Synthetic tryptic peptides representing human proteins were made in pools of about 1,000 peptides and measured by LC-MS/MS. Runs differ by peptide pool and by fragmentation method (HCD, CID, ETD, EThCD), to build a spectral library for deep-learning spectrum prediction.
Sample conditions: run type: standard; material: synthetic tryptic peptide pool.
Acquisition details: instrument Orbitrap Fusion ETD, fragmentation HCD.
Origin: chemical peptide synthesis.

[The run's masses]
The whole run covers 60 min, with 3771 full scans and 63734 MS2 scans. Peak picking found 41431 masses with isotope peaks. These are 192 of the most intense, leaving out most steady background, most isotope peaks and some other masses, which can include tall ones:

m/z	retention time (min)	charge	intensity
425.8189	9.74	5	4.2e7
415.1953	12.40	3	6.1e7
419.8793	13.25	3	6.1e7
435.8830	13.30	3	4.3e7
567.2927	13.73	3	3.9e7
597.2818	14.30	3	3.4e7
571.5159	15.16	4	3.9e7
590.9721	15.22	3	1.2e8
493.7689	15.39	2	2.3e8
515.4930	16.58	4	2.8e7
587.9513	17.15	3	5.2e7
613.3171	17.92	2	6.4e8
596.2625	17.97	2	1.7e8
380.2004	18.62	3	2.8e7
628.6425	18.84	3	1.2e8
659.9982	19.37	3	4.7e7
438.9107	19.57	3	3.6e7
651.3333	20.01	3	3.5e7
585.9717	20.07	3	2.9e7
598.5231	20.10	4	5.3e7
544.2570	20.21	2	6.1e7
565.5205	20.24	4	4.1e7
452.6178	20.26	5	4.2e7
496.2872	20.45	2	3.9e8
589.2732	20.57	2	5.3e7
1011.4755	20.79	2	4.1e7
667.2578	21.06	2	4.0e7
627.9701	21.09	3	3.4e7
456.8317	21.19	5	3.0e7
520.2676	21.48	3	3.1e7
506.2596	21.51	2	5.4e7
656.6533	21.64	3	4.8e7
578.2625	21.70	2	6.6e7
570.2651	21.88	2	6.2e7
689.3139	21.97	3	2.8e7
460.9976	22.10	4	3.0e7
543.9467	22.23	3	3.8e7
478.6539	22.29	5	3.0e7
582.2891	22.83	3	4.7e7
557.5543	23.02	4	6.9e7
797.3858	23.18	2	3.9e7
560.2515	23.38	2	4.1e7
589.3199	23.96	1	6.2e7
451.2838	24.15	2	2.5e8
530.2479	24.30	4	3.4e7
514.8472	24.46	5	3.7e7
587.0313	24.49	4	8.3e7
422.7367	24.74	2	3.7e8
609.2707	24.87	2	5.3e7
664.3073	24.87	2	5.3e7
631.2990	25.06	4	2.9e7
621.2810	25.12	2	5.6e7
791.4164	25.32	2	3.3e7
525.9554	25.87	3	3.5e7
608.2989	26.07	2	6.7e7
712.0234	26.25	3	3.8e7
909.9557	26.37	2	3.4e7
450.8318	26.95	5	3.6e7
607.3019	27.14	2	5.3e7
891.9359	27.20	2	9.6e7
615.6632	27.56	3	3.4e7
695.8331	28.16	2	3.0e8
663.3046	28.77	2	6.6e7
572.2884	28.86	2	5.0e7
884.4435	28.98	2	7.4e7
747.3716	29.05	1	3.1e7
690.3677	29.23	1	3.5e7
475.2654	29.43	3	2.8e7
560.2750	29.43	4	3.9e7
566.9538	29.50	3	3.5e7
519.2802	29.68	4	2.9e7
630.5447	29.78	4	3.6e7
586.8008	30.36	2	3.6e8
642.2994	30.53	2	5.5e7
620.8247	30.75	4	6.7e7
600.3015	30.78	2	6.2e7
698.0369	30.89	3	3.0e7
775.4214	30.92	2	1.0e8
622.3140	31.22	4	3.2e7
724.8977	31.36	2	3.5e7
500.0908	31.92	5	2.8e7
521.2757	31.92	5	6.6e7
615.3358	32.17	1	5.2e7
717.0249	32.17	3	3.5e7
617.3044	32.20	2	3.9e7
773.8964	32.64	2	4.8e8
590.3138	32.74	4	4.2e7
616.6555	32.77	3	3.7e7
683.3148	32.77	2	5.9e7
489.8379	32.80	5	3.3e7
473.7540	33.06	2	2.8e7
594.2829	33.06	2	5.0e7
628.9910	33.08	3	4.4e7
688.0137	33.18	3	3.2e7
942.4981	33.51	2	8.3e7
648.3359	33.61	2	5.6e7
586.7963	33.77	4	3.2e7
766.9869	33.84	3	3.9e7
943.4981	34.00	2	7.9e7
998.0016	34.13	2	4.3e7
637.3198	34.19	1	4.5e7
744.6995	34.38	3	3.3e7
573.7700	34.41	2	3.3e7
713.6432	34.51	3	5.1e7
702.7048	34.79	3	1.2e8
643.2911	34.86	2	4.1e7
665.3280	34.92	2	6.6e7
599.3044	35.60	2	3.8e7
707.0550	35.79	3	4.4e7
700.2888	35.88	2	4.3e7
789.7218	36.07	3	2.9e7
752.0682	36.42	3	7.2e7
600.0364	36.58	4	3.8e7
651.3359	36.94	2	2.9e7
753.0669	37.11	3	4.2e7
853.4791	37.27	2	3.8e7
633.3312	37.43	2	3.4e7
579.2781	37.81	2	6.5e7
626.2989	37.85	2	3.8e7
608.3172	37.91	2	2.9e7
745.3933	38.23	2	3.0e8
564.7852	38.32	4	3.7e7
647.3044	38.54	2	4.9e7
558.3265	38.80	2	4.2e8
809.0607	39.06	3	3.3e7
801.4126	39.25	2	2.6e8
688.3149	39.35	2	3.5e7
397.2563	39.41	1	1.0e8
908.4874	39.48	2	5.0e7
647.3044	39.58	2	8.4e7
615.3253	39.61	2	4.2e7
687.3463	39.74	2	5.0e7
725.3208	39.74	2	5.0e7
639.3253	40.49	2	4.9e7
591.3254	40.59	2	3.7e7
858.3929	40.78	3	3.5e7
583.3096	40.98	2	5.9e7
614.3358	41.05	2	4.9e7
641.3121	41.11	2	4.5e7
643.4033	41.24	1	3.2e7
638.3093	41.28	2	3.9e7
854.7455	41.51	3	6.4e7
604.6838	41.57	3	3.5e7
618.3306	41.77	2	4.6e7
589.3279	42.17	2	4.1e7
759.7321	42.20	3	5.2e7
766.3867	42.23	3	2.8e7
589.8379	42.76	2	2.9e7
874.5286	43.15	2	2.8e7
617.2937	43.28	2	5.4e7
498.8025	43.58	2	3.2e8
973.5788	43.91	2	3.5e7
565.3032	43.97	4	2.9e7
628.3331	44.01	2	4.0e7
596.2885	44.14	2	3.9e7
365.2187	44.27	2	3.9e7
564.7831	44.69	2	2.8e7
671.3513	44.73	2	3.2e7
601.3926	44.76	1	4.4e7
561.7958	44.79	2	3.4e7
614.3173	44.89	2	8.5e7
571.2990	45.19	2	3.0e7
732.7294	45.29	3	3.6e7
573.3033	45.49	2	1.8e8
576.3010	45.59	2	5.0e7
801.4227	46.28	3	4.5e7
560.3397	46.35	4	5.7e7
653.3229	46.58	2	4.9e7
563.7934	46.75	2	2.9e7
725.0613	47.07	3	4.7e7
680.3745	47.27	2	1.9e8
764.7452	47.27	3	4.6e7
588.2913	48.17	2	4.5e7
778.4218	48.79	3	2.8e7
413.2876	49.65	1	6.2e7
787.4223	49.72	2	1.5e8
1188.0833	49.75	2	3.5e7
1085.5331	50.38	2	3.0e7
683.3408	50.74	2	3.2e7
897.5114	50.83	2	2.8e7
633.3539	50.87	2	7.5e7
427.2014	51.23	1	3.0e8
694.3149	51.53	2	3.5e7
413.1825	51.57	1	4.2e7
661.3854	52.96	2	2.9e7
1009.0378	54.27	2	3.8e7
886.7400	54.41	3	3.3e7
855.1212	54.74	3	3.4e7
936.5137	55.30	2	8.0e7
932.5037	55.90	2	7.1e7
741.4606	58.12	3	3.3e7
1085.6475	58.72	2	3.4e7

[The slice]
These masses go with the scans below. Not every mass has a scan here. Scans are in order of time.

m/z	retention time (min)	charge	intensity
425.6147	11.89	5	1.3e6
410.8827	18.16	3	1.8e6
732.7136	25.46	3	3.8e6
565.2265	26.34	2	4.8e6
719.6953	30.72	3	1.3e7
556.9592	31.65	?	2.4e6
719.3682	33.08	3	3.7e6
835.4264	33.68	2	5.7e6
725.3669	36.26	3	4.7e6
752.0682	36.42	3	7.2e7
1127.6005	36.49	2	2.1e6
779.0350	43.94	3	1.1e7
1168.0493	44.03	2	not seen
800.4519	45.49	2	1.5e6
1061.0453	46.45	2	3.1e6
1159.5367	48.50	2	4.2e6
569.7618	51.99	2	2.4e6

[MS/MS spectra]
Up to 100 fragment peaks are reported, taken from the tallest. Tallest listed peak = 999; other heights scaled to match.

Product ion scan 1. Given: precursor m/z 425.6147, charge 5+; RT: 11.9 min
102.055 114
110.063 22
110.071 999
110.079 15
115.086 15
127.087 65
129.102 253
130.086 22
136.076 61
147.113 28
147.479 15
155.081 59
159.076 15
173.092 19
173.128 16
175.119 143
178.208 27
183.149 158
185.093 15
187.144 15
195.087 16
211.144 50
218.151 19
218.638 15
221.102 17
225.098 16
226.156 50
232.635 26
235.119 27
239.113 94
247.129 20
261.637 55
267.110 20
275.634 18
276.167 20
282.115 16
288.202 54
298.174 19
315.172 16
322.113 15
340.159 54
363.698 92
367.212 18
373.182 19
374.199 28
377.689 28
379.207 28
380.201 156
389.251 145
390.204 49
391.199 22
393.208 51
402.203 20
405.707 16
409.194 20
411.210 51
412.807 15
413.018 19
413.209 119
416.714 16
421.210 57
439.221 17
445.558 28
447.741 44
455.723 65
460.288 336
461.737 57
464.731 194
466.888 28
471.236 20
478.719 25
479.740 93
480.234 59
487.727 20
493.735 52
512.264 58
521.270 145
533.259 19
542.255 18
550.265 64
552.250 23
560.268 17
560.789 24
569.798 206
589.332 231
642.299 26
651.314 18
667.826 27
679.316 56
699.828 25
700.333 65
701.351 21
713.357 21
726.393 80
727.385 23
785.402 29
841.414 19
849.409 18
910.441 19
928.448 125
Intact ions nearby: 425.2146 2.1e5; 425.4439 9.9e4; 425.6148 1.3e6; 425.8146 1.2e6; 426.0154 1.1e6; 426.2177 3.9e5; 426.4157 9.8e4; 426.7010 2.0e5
Match: PKTHM(+15.99)THHPISDHEATLR
Certainty: very high
Peak labels: 102.055 -> imm E, 110.071 -> imm H, 155.081 -> internal AT-H2O, 173.092 -> internal AT, 175.119 -> y1, 183.149 -> internal PI-CO, 211.144 -> internal PI, 221.102 -> internal TH-H2O, 226.156 -> b2, 232.635 -> b4^2, 235.119 -> internal HP, 239.113 -> internal TH, 267.110 -> internal HE, 288.202 -> y2, 298.174 -> internal PIS, 363.698 -> y6^2, 367.212 -> internal KTH, 380.201 -> y10^3, 389.251 -> y3, 413.209 -> internal PISD, 421.210 -> y7^2, 455.723 -> y8-H2O^2, 460.288 -> y4, 464.731 -> y8^2, 466.888 -> b12^3, 493.735 -> b8^2, 512.264 -> y9-H2O^2, 521.270 -> y9^2, 533.259 -> b9-H2O^2, 542.255 -> b9^2, 550.265 -> internal PISDH, 560.789 -> y10-H2O^2, 569.798 -> y10^2, 589.332 -> y5, 699.828 -> b12^2, 726.393 -> y6, 727.385 -> y6 isotope, 785.402 -> b7-CH4SO, 841.414 -> y7, 849.409 -> b7, 910.441 -> y8-H2O, 928.448 -> y8

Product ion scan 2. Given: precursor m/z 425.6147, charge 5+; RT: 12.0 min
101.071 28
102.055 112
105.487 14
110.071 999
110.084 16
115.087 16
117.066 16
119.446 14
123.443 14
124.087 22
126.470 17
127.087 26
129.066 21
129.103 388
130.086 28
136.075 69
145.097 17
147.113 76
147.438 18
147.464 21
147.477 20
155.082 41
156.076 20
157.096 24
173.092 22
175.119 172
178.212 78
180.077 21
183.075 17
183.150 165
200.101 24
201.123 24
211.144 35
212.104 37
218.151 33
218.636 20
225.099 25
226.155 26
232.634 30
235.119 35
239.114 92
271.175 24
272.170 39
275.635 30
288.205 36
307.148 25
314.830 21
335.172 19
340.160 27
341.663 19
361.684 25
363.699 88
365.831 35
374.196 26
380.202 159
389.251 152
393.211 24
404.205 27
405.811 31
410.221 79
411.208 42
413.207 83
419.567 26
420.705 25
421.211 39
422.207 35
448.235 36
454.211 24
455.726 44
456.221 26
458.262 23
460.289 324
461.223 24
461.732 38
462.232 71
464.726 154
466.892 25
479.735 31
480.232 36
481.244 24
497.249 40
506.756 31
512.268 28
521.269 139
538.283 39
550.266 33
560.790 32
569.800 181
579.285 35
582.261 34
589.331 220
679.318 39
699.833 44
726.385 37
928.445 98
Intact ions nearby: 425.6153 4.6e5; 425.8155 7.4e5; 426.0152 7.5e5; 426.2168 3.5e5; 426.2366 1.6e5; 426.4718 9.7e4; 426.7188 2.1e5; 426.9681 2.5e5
Same precursor as scan 1 and at about the same time. Recurring here: scan 1's y6, y6^2, y7^2, y8, y8^2, y9^2, y10^2 and y10^3.
Match: PKTHM(+15.99)THHPISDHEATLR
Certainty: very high
Peak labels: 102.055 -> imm E, 110.071 -> imm H, 145.097 -> internal AT-CO, 155.082 -> internal AT-H2O, 173.092 -> internal AT, 175.119 -> y1, 183.150 -> internal PI-CO, 201.123 -> internal IS, 211.144 -> internal PI, 226.155 -> b2, 232.634 -> b4^2, 235.119 -> internal HP, 239.114 -> internal TH, 271.175 -> y2-NH3, 288.205 -> y2, 363.699 -> y6^2, 380.202 -> y10^3, 389.251 -> y3, 413.207 -> internal PISD, 421.211 -> y7^2, 422.207 -> precursor-NH3^5, 455.726 -> y8-H2O^2, 456.221 -> y8-NH3^2, 460.289 -> y4, 464.726 -> y8^2, 466.892 -> b12^3, 512.268 -> y9-H2O^2, 521.269 -> y9^2, 550.266 -> internal PISDH, 560.790 -> y10-H2O^2, 569.800 -> y10^2, 589.331 -> y5, 699.833 -> b12^2, 726.385 -> y6, 928.445 -> y8

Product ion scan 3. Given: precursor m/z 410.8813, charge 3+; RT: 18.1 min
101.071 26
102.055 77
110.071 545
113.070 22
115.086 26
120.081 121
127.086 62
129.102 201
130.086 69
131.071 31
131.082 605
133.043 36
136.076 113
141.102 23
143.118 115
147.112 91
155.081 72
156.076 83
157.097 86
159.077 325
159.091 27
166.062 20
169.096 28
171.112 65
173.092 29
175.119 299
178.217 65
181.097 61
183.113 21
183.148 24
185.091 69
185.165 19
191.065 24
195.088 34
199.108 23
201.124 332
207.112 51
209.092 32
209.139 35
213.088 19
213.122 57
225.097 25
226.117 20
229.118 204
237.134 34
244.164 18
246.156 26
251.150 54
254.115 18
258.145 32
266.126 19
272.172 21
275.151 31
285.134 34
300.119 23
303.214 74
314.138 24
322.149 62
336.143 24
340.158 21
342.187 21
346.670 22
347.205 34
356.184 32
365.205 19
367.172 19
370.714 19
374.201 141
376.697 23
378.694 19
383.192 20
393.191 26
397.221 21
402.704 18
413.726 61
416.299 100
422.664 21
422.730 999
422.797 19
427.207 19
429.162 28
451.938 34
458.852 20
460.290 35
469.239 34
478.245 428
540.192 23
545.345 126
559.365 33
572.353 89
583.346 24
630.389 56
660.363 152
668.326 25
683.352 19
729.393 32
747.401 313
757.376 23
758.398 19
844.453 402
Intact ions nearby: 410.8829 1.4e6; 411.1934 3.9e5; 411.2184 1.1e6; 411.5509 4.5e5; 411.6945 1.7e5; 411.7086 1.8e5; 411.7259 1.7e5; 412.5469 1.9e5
Match: SAVEPSDEIKR
Certainty: very high
Peak labels: 102.055 -> imm E, 131.082 -> a2, 143.118 -> internal AV-CO, 157.097 -> internal PS-CO, 159.077 -> b2, 171.112 -> internal AV, 175.119 -> y1, 185.091 -> internal PS, 201.124 -> internal VE-CO, 229.118 -> internal VE, 258.145 -> b3, 300.119 -> internal PSD, 303.214 -> y2, 314.138 -> internal EPS, 374.201 -> y6^2, 413.726 -> y7-H2O^2, 416.299 -> y3, 422.730 -> y7^2, 429.162 -> internal EPSD, 478.245 -> y8-H2O^2, 545.345 -> y4, 660.363 -> y5, 729.393 -> y6-H2O, 747.401 -> y6, 844.453 -> y7

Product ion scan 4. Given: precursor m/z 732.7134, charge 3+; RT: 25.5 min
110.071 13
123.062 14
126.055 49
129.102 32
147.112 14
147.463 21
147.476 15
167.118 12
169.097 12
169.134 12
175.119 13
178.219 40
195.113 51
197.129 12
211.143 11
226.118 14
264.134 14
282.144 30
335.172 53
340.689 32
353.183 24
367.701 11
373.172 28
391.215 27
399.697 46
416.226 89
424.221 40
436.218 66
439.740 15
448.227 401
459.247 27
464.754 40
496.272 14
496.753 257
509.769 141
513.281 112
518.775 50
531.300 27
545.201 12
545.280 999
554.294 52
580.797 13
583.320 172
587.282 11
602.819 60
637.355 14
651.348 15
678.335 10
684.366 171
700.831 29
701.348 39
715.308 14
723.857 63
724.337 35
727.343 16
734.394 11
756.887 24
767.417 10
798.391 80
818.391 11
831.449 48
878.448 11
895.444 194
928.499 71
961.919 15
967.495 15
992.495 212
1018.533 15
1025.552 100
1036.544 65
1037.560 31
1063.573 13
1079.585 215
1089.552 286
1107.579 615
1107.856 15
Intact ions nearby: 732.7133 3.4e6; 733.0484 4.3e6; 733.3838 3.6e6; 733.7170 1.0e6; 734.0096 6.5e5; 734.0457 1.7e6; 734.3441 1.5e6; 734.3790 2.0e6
Match: RSEPLPPSATAPPPPGPM(+15.99)QPR
Certainty: very high
Peak labels: 167.118 -> internal PP-CO, 169.097 -> internal AP, 175.119 -> y1, 195.113 -> internal PP, 211.143 -> internal PL, 226.118 -> internal QP, 264.134 -> internal PPS-H2O, 282.144 -> internal PPS, 340.689 -> b6^2, 353.183 -> internal PPSA, 367.701 -> y7-CH4SO^2, 399.697 -> y7^2, 416.226 -> y8-CH4SO^2, 424.221 -> b8-NH3^2, 448.227 -> y8^2, 459.247 -> b9-H2O^2, 464.754 -> y9-CH4SO^2, 496.753 -> y9^2, 509.769 -> b10-H2O^2, 513.281 -> y10-CH4SO^2, 518.775 -> b10^2, 545.280 -> y10^2, 554.294 -> b11^2, 580.797 -> y11^2, 583.320 -> b5, 602.819 -> b12^2, 651.348 -> b13^2, 701.348 -> y6, 734.394 -> y7-CH4SO, 798.391 -> y7, 831.449 -> y8-CH4SO, 895.444 -> y8, 928.499 -> y9-CH4SO, 992.495 -> y9, 1018.533 -> b10-H2O, 1025.552 -> y10-CH4SO, 1036.544 -> b10, 1037.560 -> b10 isotope, 1079.585 -> a11, 1089.552 -> y10, 1107.579 -> b11

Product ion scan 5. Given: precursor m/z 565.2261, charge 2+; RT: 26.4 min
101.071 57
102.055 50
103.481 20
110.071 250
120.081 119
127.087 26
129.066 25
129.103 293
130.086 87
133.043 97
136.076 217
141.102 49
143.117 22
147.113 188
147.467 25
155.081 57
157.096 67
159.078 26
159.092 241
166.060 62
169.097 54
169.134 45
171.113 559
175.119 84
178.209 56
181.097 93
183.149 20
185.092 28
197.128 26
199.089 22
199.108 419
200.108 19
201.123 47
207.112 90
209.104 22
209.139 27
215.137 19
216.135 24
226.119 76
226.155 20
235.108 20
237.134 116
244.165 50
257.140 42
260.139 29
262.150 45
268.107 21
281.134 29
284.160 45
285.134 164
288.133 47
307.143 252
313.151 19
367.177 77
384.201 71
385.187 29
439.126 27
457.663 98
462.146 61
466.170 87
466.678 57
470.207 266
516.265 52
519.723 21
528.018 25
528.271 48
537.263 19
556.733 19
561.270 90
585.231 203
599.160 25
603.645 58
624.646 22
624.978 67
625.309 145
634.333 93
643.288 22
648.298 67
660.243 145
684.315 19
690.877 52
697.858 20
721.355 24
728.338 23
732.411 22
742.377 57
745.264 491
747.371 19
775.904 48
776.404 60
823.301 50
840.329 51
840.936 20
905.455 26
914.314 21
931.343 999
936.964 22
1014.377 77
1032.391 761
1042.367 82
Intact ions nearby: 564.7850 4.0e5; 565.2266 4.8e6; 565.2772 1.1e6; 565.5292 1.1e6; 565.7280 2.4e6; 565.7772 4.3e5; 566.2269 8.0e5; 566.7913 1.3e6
Match: PTWC(+57.02)DYC(+57.02)K
Certainty: very high
Peak labels: 129.103 -> y1-H2O, 130.086 -> y1-NH3, 133.043 -> imm C(cam), 136.076 -> imm Y, 147.113 -> y1, 159.092 -> imm W, 171.113 -> a2, 181.097 -> b2-H2O, 199.108 -> b2, 200.108 -> b2 isotope, 260.139 -> internal TW-CO, 288.133 -> internal TW, 307.143 -> y2, 367.177 -> b3-H2O, 385.187 -> b3, 439.126 -> internal C(+57.02)DY, 457.663 -> y6-NH3^2, 462.146 -> internal WC(+57.02)D, 466.170 -> y6^2, 466.678 -> y6^2 isotope, 470.207 -> y3, 585.231 -> y4, 599.160 -> internal C(+57.02)DYC(+57.02), 660.243 -> b5, 745.264 -> y5, 823.301 -> b6, 914.314 -> y6-NH3, 931.343 -> y6, 1014.377 -> y7-H2O, 1032.391 -> y7

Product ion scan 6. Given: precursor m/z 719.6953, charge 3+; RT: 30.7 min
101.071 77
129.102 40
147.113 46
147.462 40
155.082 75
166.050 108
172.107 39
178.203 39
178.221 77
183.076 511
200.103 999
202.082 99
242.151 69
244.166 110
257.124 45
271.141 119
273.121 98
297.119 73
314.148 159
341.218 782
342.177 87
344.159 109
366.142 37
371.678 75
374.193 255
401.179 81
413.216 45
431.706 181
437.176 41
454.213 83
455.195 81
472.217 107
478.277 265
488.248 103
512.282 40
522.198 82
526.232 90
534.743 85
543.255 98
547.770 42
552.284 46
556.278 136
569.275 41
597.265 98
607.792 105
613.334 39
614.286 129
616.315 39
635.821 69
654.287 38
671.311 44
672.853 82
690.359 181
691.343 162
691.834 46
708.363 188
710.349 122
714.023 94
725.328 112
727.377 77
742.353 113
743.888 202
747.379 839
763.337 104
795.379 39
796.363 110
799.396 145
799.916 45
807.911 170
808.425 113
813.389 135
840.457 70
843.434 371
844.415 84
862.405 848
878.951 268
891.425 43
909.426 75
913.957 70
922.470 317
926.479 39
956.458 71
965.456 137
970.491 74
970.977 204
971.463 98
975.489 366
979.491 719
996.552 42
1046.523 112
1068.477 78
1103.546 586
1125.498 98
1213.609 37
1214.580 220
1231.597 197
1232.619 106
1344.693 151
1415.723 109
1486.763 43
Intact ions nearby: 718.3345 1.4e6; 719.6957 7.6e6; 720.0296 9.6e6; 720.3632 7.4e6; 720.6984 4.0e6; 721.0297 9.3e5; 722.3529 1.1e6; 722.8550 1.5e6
Match: AQNSAAQAAIQGALN(+0.98)GPDHPPK
Certainty: very high
Peak labels: 101.071 -> imm Q, 129.102 -> y1-H2O, 147.113 -> y1, 155.082 -> internal GP, 172.107 -> a2, 183.076 -> b2-NH3, 200.103 -> b2, 202.082 -> internal NS, 242.151 -> internal IQ, 244.166 -> y2, 257.124 -> internal QGA, 271.141 -> internal AAQ, 273.121 -> internal NSA, 297.119 -> b3-NH3, 314.148 -> b3, 341.218 -> y3, 342.177 -> internal AAQA, 344.159 -> internal NSAA, 374.193 -> y7^2, 401.179 -> b4, 431.706 -> y8^2, 455.195 -> b5-NH3, 472.217 -> b5, 478.277 -> y4, 488.248 -> y9^2, 526.232 -> b6-NH3, 543.255 -> b6, 552.284 -> y11^2, 607.792 -> y12-NH3^2, 616.315 -> y12^2, 654.287 -> b7-NH3, 671.311 -> b7, 672.853 -> y13^2, 690.359 -> y6, 708.363 -> y14^2, 714.023 -> precursor-NH3^3, 725.328 -> b8-NH3, 742.353 -> b8, 743.888 -> y15^2, 747.379 -> y7, 795.379 -> b9-H2O, 796.363 -> b9-NH3, 799.396 -> y16-NH3^2, 807.911 -> y16^2, 808.425 -> y16^2 isotope, 813.389 -> b9, 843.434 -> y17^2, 862.405 -> y8, 878.951 -> y18^2, 913.957 -> y19-NH3^2, 922.470 -> y19^2, 926.479 -> b10, 970.491 -> y20-H2O^2, 970.977 -> y20-NH3^2, 971.463 -> y20-NH3^2 isotope, 975.489 -> y9, 979.491 -> y20^2, 1046.523 -> y10, 1103.546 -> y11, 1213.609 -> y12-H2O, 1214.580 -> y12-NH3, 1231.597 -> y12, 1232.619 -> y12 isotope, 1344.693 -> y13, 1415.723 -> y14, 1486.763 -> y15

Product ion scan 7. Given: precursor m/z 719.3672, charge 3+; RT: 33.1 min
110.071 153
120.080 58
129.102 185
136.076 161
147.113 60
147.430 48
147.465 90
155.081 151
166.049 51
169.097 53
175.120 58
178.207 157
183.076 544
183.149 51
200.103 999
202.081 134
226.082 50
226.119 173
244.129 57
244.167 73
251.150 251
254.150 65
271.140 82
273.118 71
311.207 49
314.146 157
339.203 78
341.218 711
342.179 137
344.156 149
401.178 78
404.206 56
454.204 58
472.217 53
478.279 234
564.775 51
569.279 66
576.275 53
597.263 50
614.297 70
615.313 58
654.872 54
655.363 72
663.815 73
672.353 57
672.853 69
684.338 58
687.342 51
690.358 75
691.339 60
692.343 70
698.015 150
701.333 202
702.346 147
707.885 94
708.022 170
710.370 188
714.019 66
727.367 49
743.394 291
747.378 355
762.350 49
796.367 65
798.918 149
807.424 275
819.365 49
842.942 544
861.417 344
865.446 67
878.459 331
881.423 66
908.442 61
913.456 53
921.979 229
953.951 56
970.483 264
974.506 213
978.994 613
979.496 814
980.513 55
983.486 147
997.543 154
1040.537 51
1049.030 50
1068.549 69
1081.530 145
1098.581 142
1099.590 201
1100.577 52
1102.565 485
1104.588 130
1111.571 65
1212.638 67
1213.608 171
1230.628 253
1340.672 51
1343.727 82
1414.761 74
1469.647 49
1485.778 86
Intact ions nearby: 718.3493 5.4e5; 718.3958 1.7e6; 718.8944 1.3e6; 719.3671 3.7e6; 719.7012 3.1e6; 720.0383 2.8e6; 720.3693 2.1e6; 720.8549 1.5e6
Compared with scan 6, this peptide measures about 0.98 Da lighter. Recurring here: scan 6's b4, b5, y1, y2, y3, y4, y6 and y7. Shifted by that mass, divided by the ion's charge: scan 6's y8 to 861.417, y9 to 974.506, y11 to 1102.565, y12 to 1230.628, y13^2 to 672.353.
Match: AQNSAAQAAIQGALNGPDHPPK
Certainty: very high
Peak labels: 110.071 -> imm H, 129.102 -> y1-H2O, 147.113 -> y1, 155.081 -> internal GP, 183.076 -> b2-NH3, 200.103 -> b2, 202.081 -> internal NS, 244.167 -> y2, 271.140 -> internal AAQ, 273.118 -> internal NSA, 314.146 -> b3, 341.218 -> y3, 342.179 -> internal AAQA, 344.156 -> internal NSAA, 401.178 -> b4, 454.204 -> b5-H2O, 472.217 -> b5, 478.279 -> y4, 576.275 -> y5-NH3, 672.353 -> y13^2, 672.853 -> y13^2 isotope, 690.358 -> y6, 707.885 -> y14^2, 743.394 -> y15^2, 747.378 -> y7, 796.367 -> b9-NH3, 798.918 -> y16-NH3^2, 807.424 -> y16^2, 842.942 -> y17^2, 861.417 -> y8, 878.459 -> y18^2, 908.442 -> b19^2, 913.456 -> y19-NH3^2, 921.979 -> y19^2, 970.483 -> y20-NH3^2, 974.506 -> y9, 978.994 -> y20^2, 979.496 -> y20^2 isotope, 1102.565 -> y11, 1213.608 -> y12-NH3, 1230.628 -> y12, 1414.761 -> y14, 1485.778 -> y15

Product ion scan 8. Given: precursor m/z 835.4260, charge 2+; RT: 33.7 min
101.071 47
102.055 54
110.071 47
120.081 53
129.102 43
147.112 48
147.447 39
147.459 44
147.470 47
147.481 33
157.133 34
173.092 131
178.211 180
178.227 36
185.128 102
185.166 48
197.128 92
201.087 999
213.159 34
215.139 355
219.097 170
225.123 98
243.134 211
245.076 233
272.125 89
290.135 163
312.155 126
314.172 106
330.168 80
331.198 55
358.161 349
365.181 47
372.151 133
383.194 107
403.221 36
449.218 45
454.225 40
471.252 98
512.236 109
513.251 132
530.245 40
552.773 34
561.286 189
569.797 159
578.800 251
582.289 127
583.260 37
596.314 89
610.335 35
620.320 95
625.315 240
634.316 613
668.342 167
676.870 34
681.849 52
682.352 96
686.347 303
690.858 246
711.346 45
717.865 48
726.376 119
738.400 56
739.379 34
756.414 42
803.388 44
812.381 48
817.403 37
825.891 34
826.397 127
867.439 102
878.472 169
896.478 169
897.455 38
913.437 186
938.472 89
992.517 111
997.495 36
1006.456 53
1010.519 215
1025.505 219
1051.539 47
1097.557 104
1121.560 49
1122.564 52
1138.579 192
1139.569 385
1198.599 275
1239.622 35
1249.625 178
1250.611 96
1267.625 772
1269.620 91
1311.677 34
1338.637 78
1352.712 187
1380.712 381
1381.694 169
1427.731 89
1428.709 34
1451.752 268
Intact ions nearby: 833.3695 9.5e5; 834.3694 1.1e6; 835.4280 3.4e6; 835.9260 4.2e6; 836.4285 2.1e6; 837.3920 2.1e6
Match: ELSAERPLNEQIAEA
Certainty: very high
Peak labels: 101.071 -> imm Q, 102.055 -> a1, 157.133 -> internal IA-CO, 185.128 -> internal IA, 201.087 -> y2-H2O, 215.139 -> a2, 219.097 -> y2, 225.123 -> b2-H2O, 243.134 -> b2, 272.125 -> y3-H2O, 290.135 -> y3, 312.155 -> b3-H2O, 314.172 -> internal IAE, 330.168 -> b3, 372.151 -> internal NEQ, 383.194 -> b4-H2O, 403.221 -> y4, 454.225 -> internal PLNE, 512.236 -> b5-H2O, 530.245 -> b5, 561.286 -> b10-H2O^2, 582.289 -> internal PLNEQ, 625.315 -> b11-H2O^2, 634.316 -> b11^2, 668.342 -> b6-H2O, 681.849 -> b12-H2O^2, 682.352 -> b12-NH3^2, 686.347 -> b6, 690.858 -> b12^2, 717.865 -> b13-NH3^2, 726.376 -> b13^2, 878.472 -> b8-H2O, 896.478 -> b8, 992.517 -> b9-H2O, 1010.519 -> b9, 1121.560 -> b10-H2O, 1122.564 -> b10-H2O isotope, 1139.569 -> b10, 1239.622 -> a11, 1249.625 -> b11-H2O, 1250.611 -> b11-NH3, 1267.625 -> b11, 1352.712 -> a12, 1380.712 -> b12, 1381.694 -> b12 isotope, 1427.731 -> y13, 1451.752 -> b13

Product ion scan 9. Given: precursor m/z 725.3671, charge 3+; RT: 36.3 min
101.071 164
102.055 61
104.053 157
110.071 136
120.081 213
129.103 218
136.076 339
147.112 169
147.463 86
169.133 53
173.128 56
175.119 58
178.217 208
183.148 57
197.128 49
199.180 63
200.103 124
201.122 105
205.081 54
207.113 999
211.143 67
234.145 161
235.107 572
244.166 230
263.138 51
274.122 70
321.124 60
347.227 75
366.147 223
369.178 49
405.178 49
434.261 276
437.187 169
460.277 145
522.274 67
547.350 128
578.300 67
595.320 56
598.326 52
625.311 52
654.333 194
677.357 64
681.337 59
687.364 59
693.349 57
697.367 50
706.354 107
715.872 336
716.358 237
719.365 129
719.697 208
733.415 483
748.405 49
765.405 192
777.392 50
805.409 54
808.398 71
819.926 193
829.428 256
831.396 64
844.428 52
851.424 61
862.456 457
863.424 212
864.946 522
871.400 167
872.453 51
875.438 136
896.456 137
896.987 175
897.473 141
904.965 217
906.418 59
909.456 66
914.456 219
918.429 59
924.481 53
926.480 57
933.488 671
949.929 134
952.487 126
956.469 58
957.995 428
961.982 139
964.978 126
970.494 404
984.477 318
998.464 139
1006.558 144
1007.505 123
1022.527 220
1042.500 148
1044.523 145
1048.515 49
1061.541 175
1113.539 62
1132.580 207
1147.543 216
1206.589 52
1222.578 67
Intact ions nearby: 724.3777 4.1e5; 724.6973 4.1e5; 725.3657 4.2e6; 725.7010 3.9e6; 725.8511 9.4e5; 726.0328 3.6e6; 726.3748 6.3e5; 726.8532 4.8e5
Match: SFMAVKSYQAQAEGEISLSK
Certainty: very high
Peak labels: 101.071 -> imm Q, 102.055 -> imm E, 104.053 -> imm M, 120.081 -> imm F, 129.103 -> y1-H2O, 136.076 -> imm Y, 147.112 -> y1, 173.128 -> internal IS-CO, 200.103 -> internal QA, 201.122 -> internal IS, 207.113 -> a2, 234.145 -> y2, 235.107 -> b2, 347.227 -> y3, 366.147 -> b3, 434.261 -> y4, 437.187 -> b4, 522.274 -> y10-H2O^2, 547.350 -> y5, 719.365 -> precursor-H2O^3, 719.697 -> precursor-NH3^3, 733.415 -> y7, 819.926 -> y15^2, 844.428 -> y8-H2O, 862.456 -> y8, 896.456 -> b8-H2O, 897.473 -> b8-H2O isotope, 904.965 -> y17^2, 914.456 -> b8, 933.488 -> y9, 961.982 -> b18-H2O^2, 970.494 -> y18^2, 1042.500 -> b9, 1044.523 -> y10-NH3, 1061.541 -> y10, 1113.539 -> b10, 1132.580 -> y11

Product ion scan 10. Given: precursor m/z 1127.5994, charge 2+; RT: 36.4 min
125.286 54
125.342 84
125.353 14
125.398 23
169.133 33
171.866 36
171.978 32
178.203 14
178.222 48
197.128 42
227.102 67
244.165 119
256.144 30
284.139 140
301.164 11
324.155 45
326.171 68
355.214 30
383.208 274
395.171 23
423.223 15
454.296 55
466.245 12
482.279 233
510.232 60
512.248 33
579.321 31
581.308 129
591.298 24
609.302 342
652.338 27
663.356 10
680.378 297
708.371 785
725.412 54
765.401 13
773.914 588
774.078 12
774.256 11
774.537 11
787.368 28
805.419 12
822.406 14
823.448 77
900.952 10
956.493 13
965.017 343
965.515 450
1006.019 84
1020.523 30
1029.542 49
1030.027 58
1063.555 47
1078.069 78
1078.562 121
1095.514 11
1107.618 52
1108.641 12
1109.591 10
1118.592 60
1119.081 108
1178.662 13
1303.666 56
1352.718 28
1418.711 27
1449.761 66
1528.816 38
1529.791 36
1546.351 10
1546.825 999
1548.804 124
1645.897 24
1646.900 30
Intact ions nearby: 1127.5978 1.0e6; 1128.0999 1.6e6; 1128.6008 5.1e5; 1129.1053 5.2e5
Match: VPEPWVPPSSAPREPSSPLPK
Certainty: very high
Peak labels: 169.133 -> a2, 197.128 -> b2, 227.102 -> internal PE, 244.165 -> y2, 256.144 -> internal PW-CO, 284.139 -> internal PW, 324.155 -> internal PEP, 326.171 -> b3, 383.208 -> internal PWV, 423.223 -> b4, 454.296 -> y4, 510.232 -> internal PEPW, 512.248 -> internal EPWV, 579.321 -> internal PSSPLP, 581.308 -> y11-NH3^2, 591.298 -> b5-H2O, 609.302 -> b5, 680.378 -> a6, 708.371 -> b6, 725.412 -> y7, 765.401 -> b14^2, 773.914 -> y15^2, 805.419 -> b7, 823.448 -> y16^2, 900.952 -> b17^2, 956.493 -> y18-NH3^2, 965.017 -> y18^2, 965.515 -> y18^2 isotope, 1006.019 -> b19^2, 1020.523 -> y19-H2O^2, 1029.542 -> y19^2, 1030.027 -> y19^2 isotope, 1078.069 -> y20^2, 1078.562 -> y20^2 isotope, 1107.618 -> y10, 1118.592 -> precursor-H2O^2, 1119.081 -> precursor-NH3^2, 1178.662 -> y11, 1352.718 -> y13, 1449.761 -> y14, 1528.816 -> y15-H2O, 1529.791 -> b14, 1546.825 -> y15, 1645.897 -> y16, 1646.900 -> y16 isotope

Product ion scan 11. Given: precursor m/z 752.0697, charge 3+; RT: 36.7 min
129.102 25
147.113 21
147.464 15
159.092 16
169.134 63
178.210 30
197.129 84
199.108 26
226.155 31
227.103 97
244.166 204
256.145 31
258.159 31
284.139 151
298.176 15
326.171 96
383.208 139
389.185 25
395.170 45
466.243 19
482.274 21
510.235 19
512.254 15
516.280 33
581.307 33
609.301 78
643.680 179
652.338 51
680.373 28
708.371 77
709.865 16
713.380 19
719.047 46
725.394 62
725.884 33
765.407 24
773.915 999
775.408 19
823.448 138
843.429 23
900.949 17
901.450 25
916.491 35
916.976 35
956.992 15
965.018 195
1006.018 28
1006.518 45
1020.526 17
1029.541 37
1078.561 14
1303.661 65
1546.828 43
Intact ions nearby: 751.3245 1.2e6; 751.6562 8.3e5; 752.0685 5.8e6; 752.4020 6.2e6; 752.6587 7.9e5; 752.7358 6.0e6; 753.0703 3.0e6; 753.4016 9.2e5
The same neutral mass as scan 10, in a different charge state and at about the same time. The peaks in common include scan 10's b17^2, b19^2, y2, y15, y15^2, y16^2, y18^2 and y19^2.
Match: VPEPWVPPSSAPREPSSPLPK
Certainty: high
Peak labels: 129.102 -> y1-H2O, 147.113 -> y1, 159.092 -> imm W, 169.134 -> a2, 197.129 -> b2, 199.108 -> internal PE-CO, 226.155 -> y2-H2O, 227.103 -> internal PE, 244.166 -> y2, 256.145 -> internal PW-CO, 284.139 -> internal PW, 298.176 -> a3, 326.171 -> b3, 383.208 -> internal PWV, 510.235 -> internal PEPW, 512.254 -> internal EPWV, 581.307 -> a5, 609.301 -> b5, 643.680 -> y18^3, 680.373 -> a6, 708.371 -> b6, 719.047 -> y20^3, 773.915 -> y15^2, 823.448 -> y16^2, 900.949 -> b17^2, 901.450 -> b17^2 isotope, 916.491 -> y17^2, 965.018 -> y18^2, 1006.018 -> b19^2, 1006.518 -> b19^2 isotope, 1020.526 -> y19-H2O^2, 1029.541 -> y19^2, 1546.828 -> y15

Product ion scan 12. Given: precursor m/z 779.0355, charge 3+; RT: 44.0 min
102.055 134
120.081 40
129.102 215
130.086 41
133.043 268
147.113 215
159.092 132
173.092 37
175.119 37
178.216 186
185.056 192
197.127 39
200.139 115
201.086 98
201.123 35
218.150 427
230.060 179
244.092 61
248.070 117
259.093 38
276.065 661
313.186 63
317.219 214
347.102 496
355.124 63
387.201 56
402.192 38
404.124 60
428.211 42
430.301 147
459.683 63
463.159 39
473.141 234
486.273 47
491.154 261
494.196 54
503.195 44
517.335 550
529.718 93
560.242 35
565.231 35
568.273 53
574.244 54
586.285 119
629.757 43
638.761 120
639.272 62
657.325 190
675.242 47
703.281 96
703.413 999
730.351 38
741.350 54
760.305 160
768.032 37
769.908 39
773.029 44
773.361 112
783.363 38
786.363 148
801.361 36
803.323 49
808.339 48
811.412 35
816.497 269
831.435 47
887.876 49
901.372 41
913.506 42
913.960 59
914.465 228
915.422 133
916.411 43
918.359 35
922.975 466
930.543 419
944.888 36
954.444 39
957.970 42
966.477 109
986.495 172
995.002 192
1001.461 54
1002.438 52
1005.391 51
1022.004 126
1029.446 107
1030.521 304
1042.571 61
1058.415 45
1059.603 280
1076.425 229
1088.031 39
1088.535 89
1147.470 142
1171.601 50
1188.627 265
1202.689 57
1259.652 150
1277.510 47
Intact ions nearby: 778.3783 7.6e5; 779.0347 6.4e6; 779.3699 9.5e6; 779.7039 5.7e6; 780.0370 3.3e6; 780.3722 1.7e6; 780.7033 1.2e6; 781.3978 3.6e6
Match: C(+57.02)DAGSPSKDSAAEENLWSLVAK
Certainty: very high
Peak labels: 102.055 -> imm E, 129.102 -> y1-H2O, 130.086 -> y1-NH3, 133.043 -> a1, 147.113 -> y1, 159.092 -> imm W, 173.092 -> internal AE-CO, 200.139 -> y2-H2O, 201.086 -> internal AE, 201.123 -> y2-NH3, 218.150 -> y2, 244.092 -> internal EN, 248.070 -> a2, 259.093 -> internal EE, 276.065 -> b2, 313.186 -> internal PSK, 317.219 -> y3, 347.102 -> b3, 387.201 -> internal LWS, 402.192 -> internal KDSA, 404.124 -> b4, 428.211 -> internal PSKD, 430.301 -> y4, 459.683 -> b9^2, 463.159 -> a5, 473.141 -> b5-H2O, 486.273 -> internal WSLV, 491.154 -> b5, 494.196 -> b10-H2O^2, 503.195 -> b10^2, 517.335 -> y5, 529.718 -> b11-H2O^2, 565.231 -> b12-H2O^2, 574.244 -> b12^2, 586.285 -> internal PSKDSA, 629.757 -> b13-H2O^2, 638.761 -> b13^2, 639.272 -> b13^2 isotope, 675.242 -> b7, 703.281 -> b14^2, 703.413 -> y6, 760.305 -> b15^2, 773.029 -> precursor-H2O^3, 773.361 -> precursor-NH3^3, 803.323 -> b8, 808.339 -> b16-NH3^2, 816.497 -> y7, 913.506 -> y8-NH3, 913.960 -> y17-H2O^2, 914.465 -> y17-NH3^2, 918.359 -> b9, 922.975 -> y17^2, 930.543 -> y8, 944.888 -> b18-NH3^2, 957.970 -> y18-NH3^2, 966.477 -> y18^2, 986.495 -> y19-NH3^2, 995.002 -> y19^2, 1005.391 -> b10, 1022.004 -> y20-NH3^2, 1030.521 -> y20^2, 1042.571 -> y9-NH3, 1058.415 -> b11-H2O, 1076.425 -> b11, 1088.031 -> y21^2, 1088.535 -> y21^2 isotope, 1147.470 -> b12, 1171.601 -> y10-NH3, 1188.627 -> y10, 1259.652 -> y11

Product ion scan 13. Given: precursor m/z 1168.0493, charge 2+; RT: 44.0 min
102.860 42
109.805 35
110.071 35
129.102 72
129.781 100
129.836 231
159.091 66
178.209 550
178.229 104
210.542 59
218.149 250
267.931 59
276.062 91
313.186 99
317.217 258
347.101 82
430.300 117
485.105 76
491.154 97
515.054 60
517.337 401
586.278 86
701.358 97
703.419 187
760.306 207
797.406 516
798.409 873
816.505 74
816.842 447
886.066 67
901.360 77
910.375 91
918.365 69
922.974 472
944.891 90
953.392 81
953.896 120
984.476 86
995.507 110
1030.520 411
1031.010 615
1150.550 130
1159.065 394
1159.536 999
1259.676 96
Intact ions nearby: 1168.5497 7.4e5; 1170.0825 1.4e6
Same neutral mass as scan 12, in a different charge state and at about the same time. Shared peaks include scan 12's y3, y4, y5, y6, y7, y11, y17^2 and y20^2.
Match: C(+57.02)DAGSPSKDSAAEENLWSLVAK
Certainty: very high
Peak labels: 129.102 -> y1-H2O, 159.091 -> imm W, 218.149 -> y2, 276.062 -> b2, 313.186 -> internal PSK, 317.217 -> y3, 347.101 -> b3, 430.300 -> y4, 491.154 -> b5, 517.337 -> y5, 586.278 -> internal PSKDSA, 703.419 -> y6, 760.306 -> b15^2, 816.505 -> y7, 816.842 -> b16^2, 901.360 -> b9-NH3, 918.365 -> b9, 922.974 -> y17^2, 944.891 -> b18-NH3^2, 953.392 -> b18^2, 953.896 -> b18^2 isotope, 1030.520 -> y20^2, 1031.010 -> y20^2 isotope, 1159.065 -> precursor-H2O^2, 1159.536 -> precursor-NH3^2, 1259.676 -> y11

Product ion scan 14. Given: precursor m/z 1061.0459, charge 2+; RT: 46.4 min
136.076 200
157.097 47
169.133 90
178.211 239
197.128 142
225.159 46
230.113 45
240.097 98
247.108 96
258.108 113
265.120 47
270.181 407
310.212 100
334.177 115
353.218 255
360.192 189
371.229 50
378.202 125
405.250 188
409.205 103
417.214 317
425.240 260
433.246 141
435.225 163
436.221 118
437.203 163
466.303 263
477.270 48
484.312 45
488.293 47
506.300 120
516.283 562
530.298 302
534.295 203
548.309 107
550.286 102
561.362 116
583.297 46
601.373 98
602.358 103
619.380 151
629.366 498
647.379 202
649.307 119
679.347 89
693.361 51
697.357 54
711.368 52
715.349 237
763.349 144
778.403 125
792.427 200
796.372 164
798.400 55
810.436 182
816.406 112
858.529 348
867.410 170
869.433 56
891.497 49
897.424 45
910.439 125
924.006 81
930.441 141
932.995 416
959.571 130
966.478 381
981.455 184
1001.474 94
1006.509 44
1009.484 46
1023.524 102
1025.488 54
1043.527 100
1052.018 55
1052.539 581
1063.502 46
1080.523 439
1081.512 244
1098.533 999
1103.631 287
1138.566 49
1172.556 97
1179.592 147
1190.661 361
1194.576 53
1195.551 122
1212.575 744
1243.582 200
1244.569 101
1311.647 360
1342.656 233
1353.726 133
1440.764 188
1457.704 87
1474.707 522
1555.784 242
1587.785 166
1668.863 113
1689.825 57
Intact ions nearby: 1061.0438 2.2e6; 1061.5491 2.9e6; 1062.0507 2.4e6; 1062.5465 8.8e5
Match: VGLYTIYVNPANTHQFAVGG
Certainty: very high
Peak labels: 136.076 -> imm Y, 157.097 -> b2, 247.108 -> internal YT-H2O, 265.120 -> internal YT, 270.181 -> b3, 334.177 -> internal GLY, 360.192 -> internal LYT-H2O, 378.202 -> internal LYT, 405.250 -> a4, 433.246 -> b4, 435.225 -> internal GLYT, 477.270 -> internal TIYV, 506.300 -> a5, 516.283 -> b5-H2O, 534.295 -> b5, 619.380 -> a6, 629.366 -> b6-H2O, 647.379 -> b6, 649.307 -> internal PANTHQ, 715.349 -> y7, 792.427 -> b7-H2O, 798.400 -> y8-H2O, 810.436 -> b7, 816.406 -> y8, 891.497 -> b8-H2O, 930.441 -> y9, 1001.474 -> y10, 1006.509 -> b9-NH3, 1052.018 -> precursor-H2O^2, 1052.539 -> precursor-NH3^2, 1080.523 -> y11-H2O, 1081.512 -> y11-NH3, 1098.533 -> y11, 1194.576 -> y12-H2O, 1195.551 -> y12-NH3, 1212.575 -> y12, 1311.647 -> y13, 1457.704 -> y14-NH3, 1474.707 -> y14, 1587.785 -> y15

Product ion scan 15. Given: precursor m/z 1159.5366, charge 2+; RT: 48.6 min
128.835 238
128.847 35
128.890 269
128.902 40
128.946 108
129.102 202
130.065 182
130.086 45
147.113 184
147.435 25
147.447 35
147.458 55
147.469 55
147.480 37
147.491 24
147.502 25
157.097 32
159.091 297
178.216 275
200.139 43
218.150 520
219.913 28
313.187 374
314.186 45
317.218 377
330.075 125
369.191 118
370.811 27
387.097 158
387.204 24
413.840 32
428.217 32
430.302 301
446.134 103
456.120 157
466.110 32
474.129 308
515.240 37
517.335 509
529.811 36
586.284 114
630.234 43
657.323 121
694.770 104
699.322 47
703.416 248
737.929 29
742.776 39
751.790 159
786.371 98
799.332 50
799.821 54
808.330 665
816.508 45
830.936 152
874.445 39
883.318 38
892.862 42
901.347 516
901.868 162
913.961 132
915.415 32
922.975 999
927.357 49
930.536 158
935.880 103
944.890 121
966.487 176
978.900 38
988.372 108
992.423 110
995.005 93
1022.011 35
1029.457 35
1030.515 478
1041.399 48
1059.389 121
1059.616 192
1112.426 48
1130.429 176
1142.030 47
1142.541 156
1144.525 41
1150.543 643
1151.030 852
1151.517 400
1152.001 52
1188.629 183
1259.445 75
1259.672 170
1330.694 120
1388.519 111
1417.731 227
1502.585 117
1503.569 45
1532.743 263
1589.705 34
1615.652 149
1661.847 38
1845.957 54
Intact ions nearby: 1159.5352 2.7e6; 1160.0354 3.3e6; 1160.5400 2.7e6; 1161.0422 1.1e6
Compared with scan 13, this peptide measures about 17.03 Da lighter. Recurring here: scan 13's y3, y4, y5, y6, y7, y11, y17^2 and y20^2. Shifted by that mass, divided by the ion's charge: scan 13's b3 to 330.075, b5 to 474.129, b9 to 901.347, b15^2 to 751.790, b16^2 to 808.330.
Match: C(+39.99)DAGSPSKDSAAEENLWSLVAK
Certainty: moderate
Peak labels: 129.102 -> y1-H2O, 130.086 -> y1-NH3, 147.113 -> y1, 159.091 -> imm W, 200.139 -> y2-H2O, 218.150 -> y2, 313.187 -> internal PSK, 314.186 -> internal PSK isotope, 317.218 -> y3, 330.075 -> b3, 369.191 -> internal LWS-H2O, 387.097 -> b4, 387.204 -> internal LWS, 428.217 -> internal PSKD, 430.302 -> y4, 446.134 -> a5, 456.120 -> b5-H2O, 474.129 -> b5, 515.240 -> internal PSKDS, 517.335 -> y5, 586.284 -> internal PSKDSA, 630.234 -> b13^2, 694.770 -> b14^2, 703.416 -> y6, 742.776 -> b15-H2O^2, 751.790 -> b15^2, 799.332 -> b16-H2O^2, 799.821 -> b16-NH3^2, 808.330 -> b16^2, 816.508 -> y7, 830.936 -> y15^2, 874.445 -> y16^2, 883.318 -> b9-H2O, 892.862 -> b17-NH3^2, 901.347 -> b9, 913.961 -> y17-H2O^2, 922.975 -> y17^2, 930.536 -> y8, 935.880 -> b18-H2O^2, 944.890 -> b18^2, 966.487 -> y18^2, 988.372 -> b10, 992.423 -> b19-H2O^2, 995.005 -> y19^2, 1022.011 -> y20-NH3^2, 1030.515 -> y20^2, 1041.399 -> b11-H2O, 1059.389 -> b11, 1112.426 -> b12-H2O, 1130.429 -> b12, 1150.543 -> precursor-H2O^2, 1151.030 -> precursor-NH3^2, 1151.517 -> precursor-NH3^2 isotope, 1152.001 -> precursor-NH3^2 2nd isotope, 1188.629 -> y10, 1259.672 -> y11, 1330.694 -> y12, 1388.519 -> b14, 1417.731 -> y13, 1502.585 -> b15, 1503.569 -> b15 isotope, 1532.743 -> y14, 1615.652 -> b16

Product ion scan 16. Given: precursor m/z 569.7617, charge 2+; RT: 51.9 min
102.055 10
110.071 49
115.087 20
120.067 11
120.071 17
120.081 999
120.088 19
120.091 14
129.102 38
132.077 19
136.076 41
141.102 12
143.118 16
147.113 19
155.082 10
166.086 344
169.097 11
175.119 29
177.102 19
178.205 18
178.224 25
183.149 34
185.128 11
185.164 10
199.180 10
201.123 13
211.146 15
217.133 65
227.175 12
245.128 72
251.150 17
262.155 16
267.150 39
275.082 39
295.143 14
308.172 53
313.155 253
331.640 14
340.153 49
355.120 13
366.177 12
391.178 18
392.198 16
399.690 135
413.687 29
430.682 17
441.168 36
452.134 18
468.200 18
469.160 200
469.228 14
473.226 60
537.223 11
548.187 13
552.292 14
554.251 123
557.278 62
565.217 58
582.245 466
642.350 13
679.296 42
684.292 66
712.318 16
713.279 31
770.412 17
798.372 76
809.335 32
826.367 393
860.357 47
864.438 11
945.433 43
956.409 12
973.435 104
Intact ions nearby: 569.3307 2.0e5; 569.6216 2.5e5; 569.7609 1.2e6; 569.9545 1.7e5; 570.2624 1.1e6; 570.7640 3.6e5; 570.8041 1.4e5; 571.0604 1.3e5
Match: NC(+57.02)GHIPFFF
Certainty: very high
Peak labels: 110.071 -> imm H, 120.081 -> imm F, 166.086 -> y1, 183.149 -> internal IP-CO, 211.146 -> internal IP, 217.133 -> internal PF-CO, 245.128 -> internal PF, 251.150 -> internal HI, 275.082 -> b2, 295.143 -> y2-H2O, 308.172 -> internal GHI, 313.155 -> y2, 331.640 -> b6-NH3^2, 340.153 -> b6^2, 355.120 -> internal C(+57.02)GH, 392.198 -> internal PFF, 413.687 -> b7^2, 441.168 -> a4, 452.134 -> b4-NH3, 468.200 -> internal C(+57.02)GHI, 469.160 -> b4, 554.251 -> a5, 557.278 -> y4, 565.217 -> b5-NH3, 582.245 -> b5, 679.296 -> b6, 798.372 -> a7, 809.335 -> b7-NH3, 826.367 -> b7, 864.438 -> y7, 945.433 -> a8, 956.409 -> b8-NH3, 973.435 -> b8

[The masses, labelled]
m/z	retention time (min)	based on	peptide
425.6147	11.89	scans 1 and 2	PKTHM(+15.99)THHPISDHEATLR
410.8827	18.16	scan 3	SAVEPSDEIKR
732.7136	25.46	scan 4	RSEPLPPSATAPPPPGPM(+15.99)QPR
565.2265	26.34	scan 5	PTWC(+57.02)DYC(+57.02)K
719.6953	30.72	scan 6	AQNSAAQAAIQGALN(+0.98)GPDHPPK
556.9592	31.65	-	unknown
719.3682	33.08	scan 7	AQNSAAQAAIQGALNGPDHPPK
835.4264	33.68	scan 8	ELSAERPLNEQIAEA
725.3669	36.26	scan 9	SFMAVKSYQAQAEGEISLSK
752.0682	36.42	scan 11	VPEPWVPPSSAPREPSSPLPK
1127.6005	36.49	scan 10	VPEPWVPPSSAPREPSSPLPK
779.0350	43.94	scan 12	C(+57.02)DAGSPSKDSAAEENLWSLVAK
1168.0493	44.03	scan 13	C(+57.02)DAGSPSKDSAAEENLWSLVAK
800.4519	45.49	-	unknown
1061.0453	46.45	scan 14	VGLYTIYVNPANTHQFAVGG
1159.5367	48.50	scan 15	C(+39.99)DAGSPSKDSAAEENLWSLVAK (uncertain)
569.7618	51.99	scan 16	NC(+57.02)GHIPFFF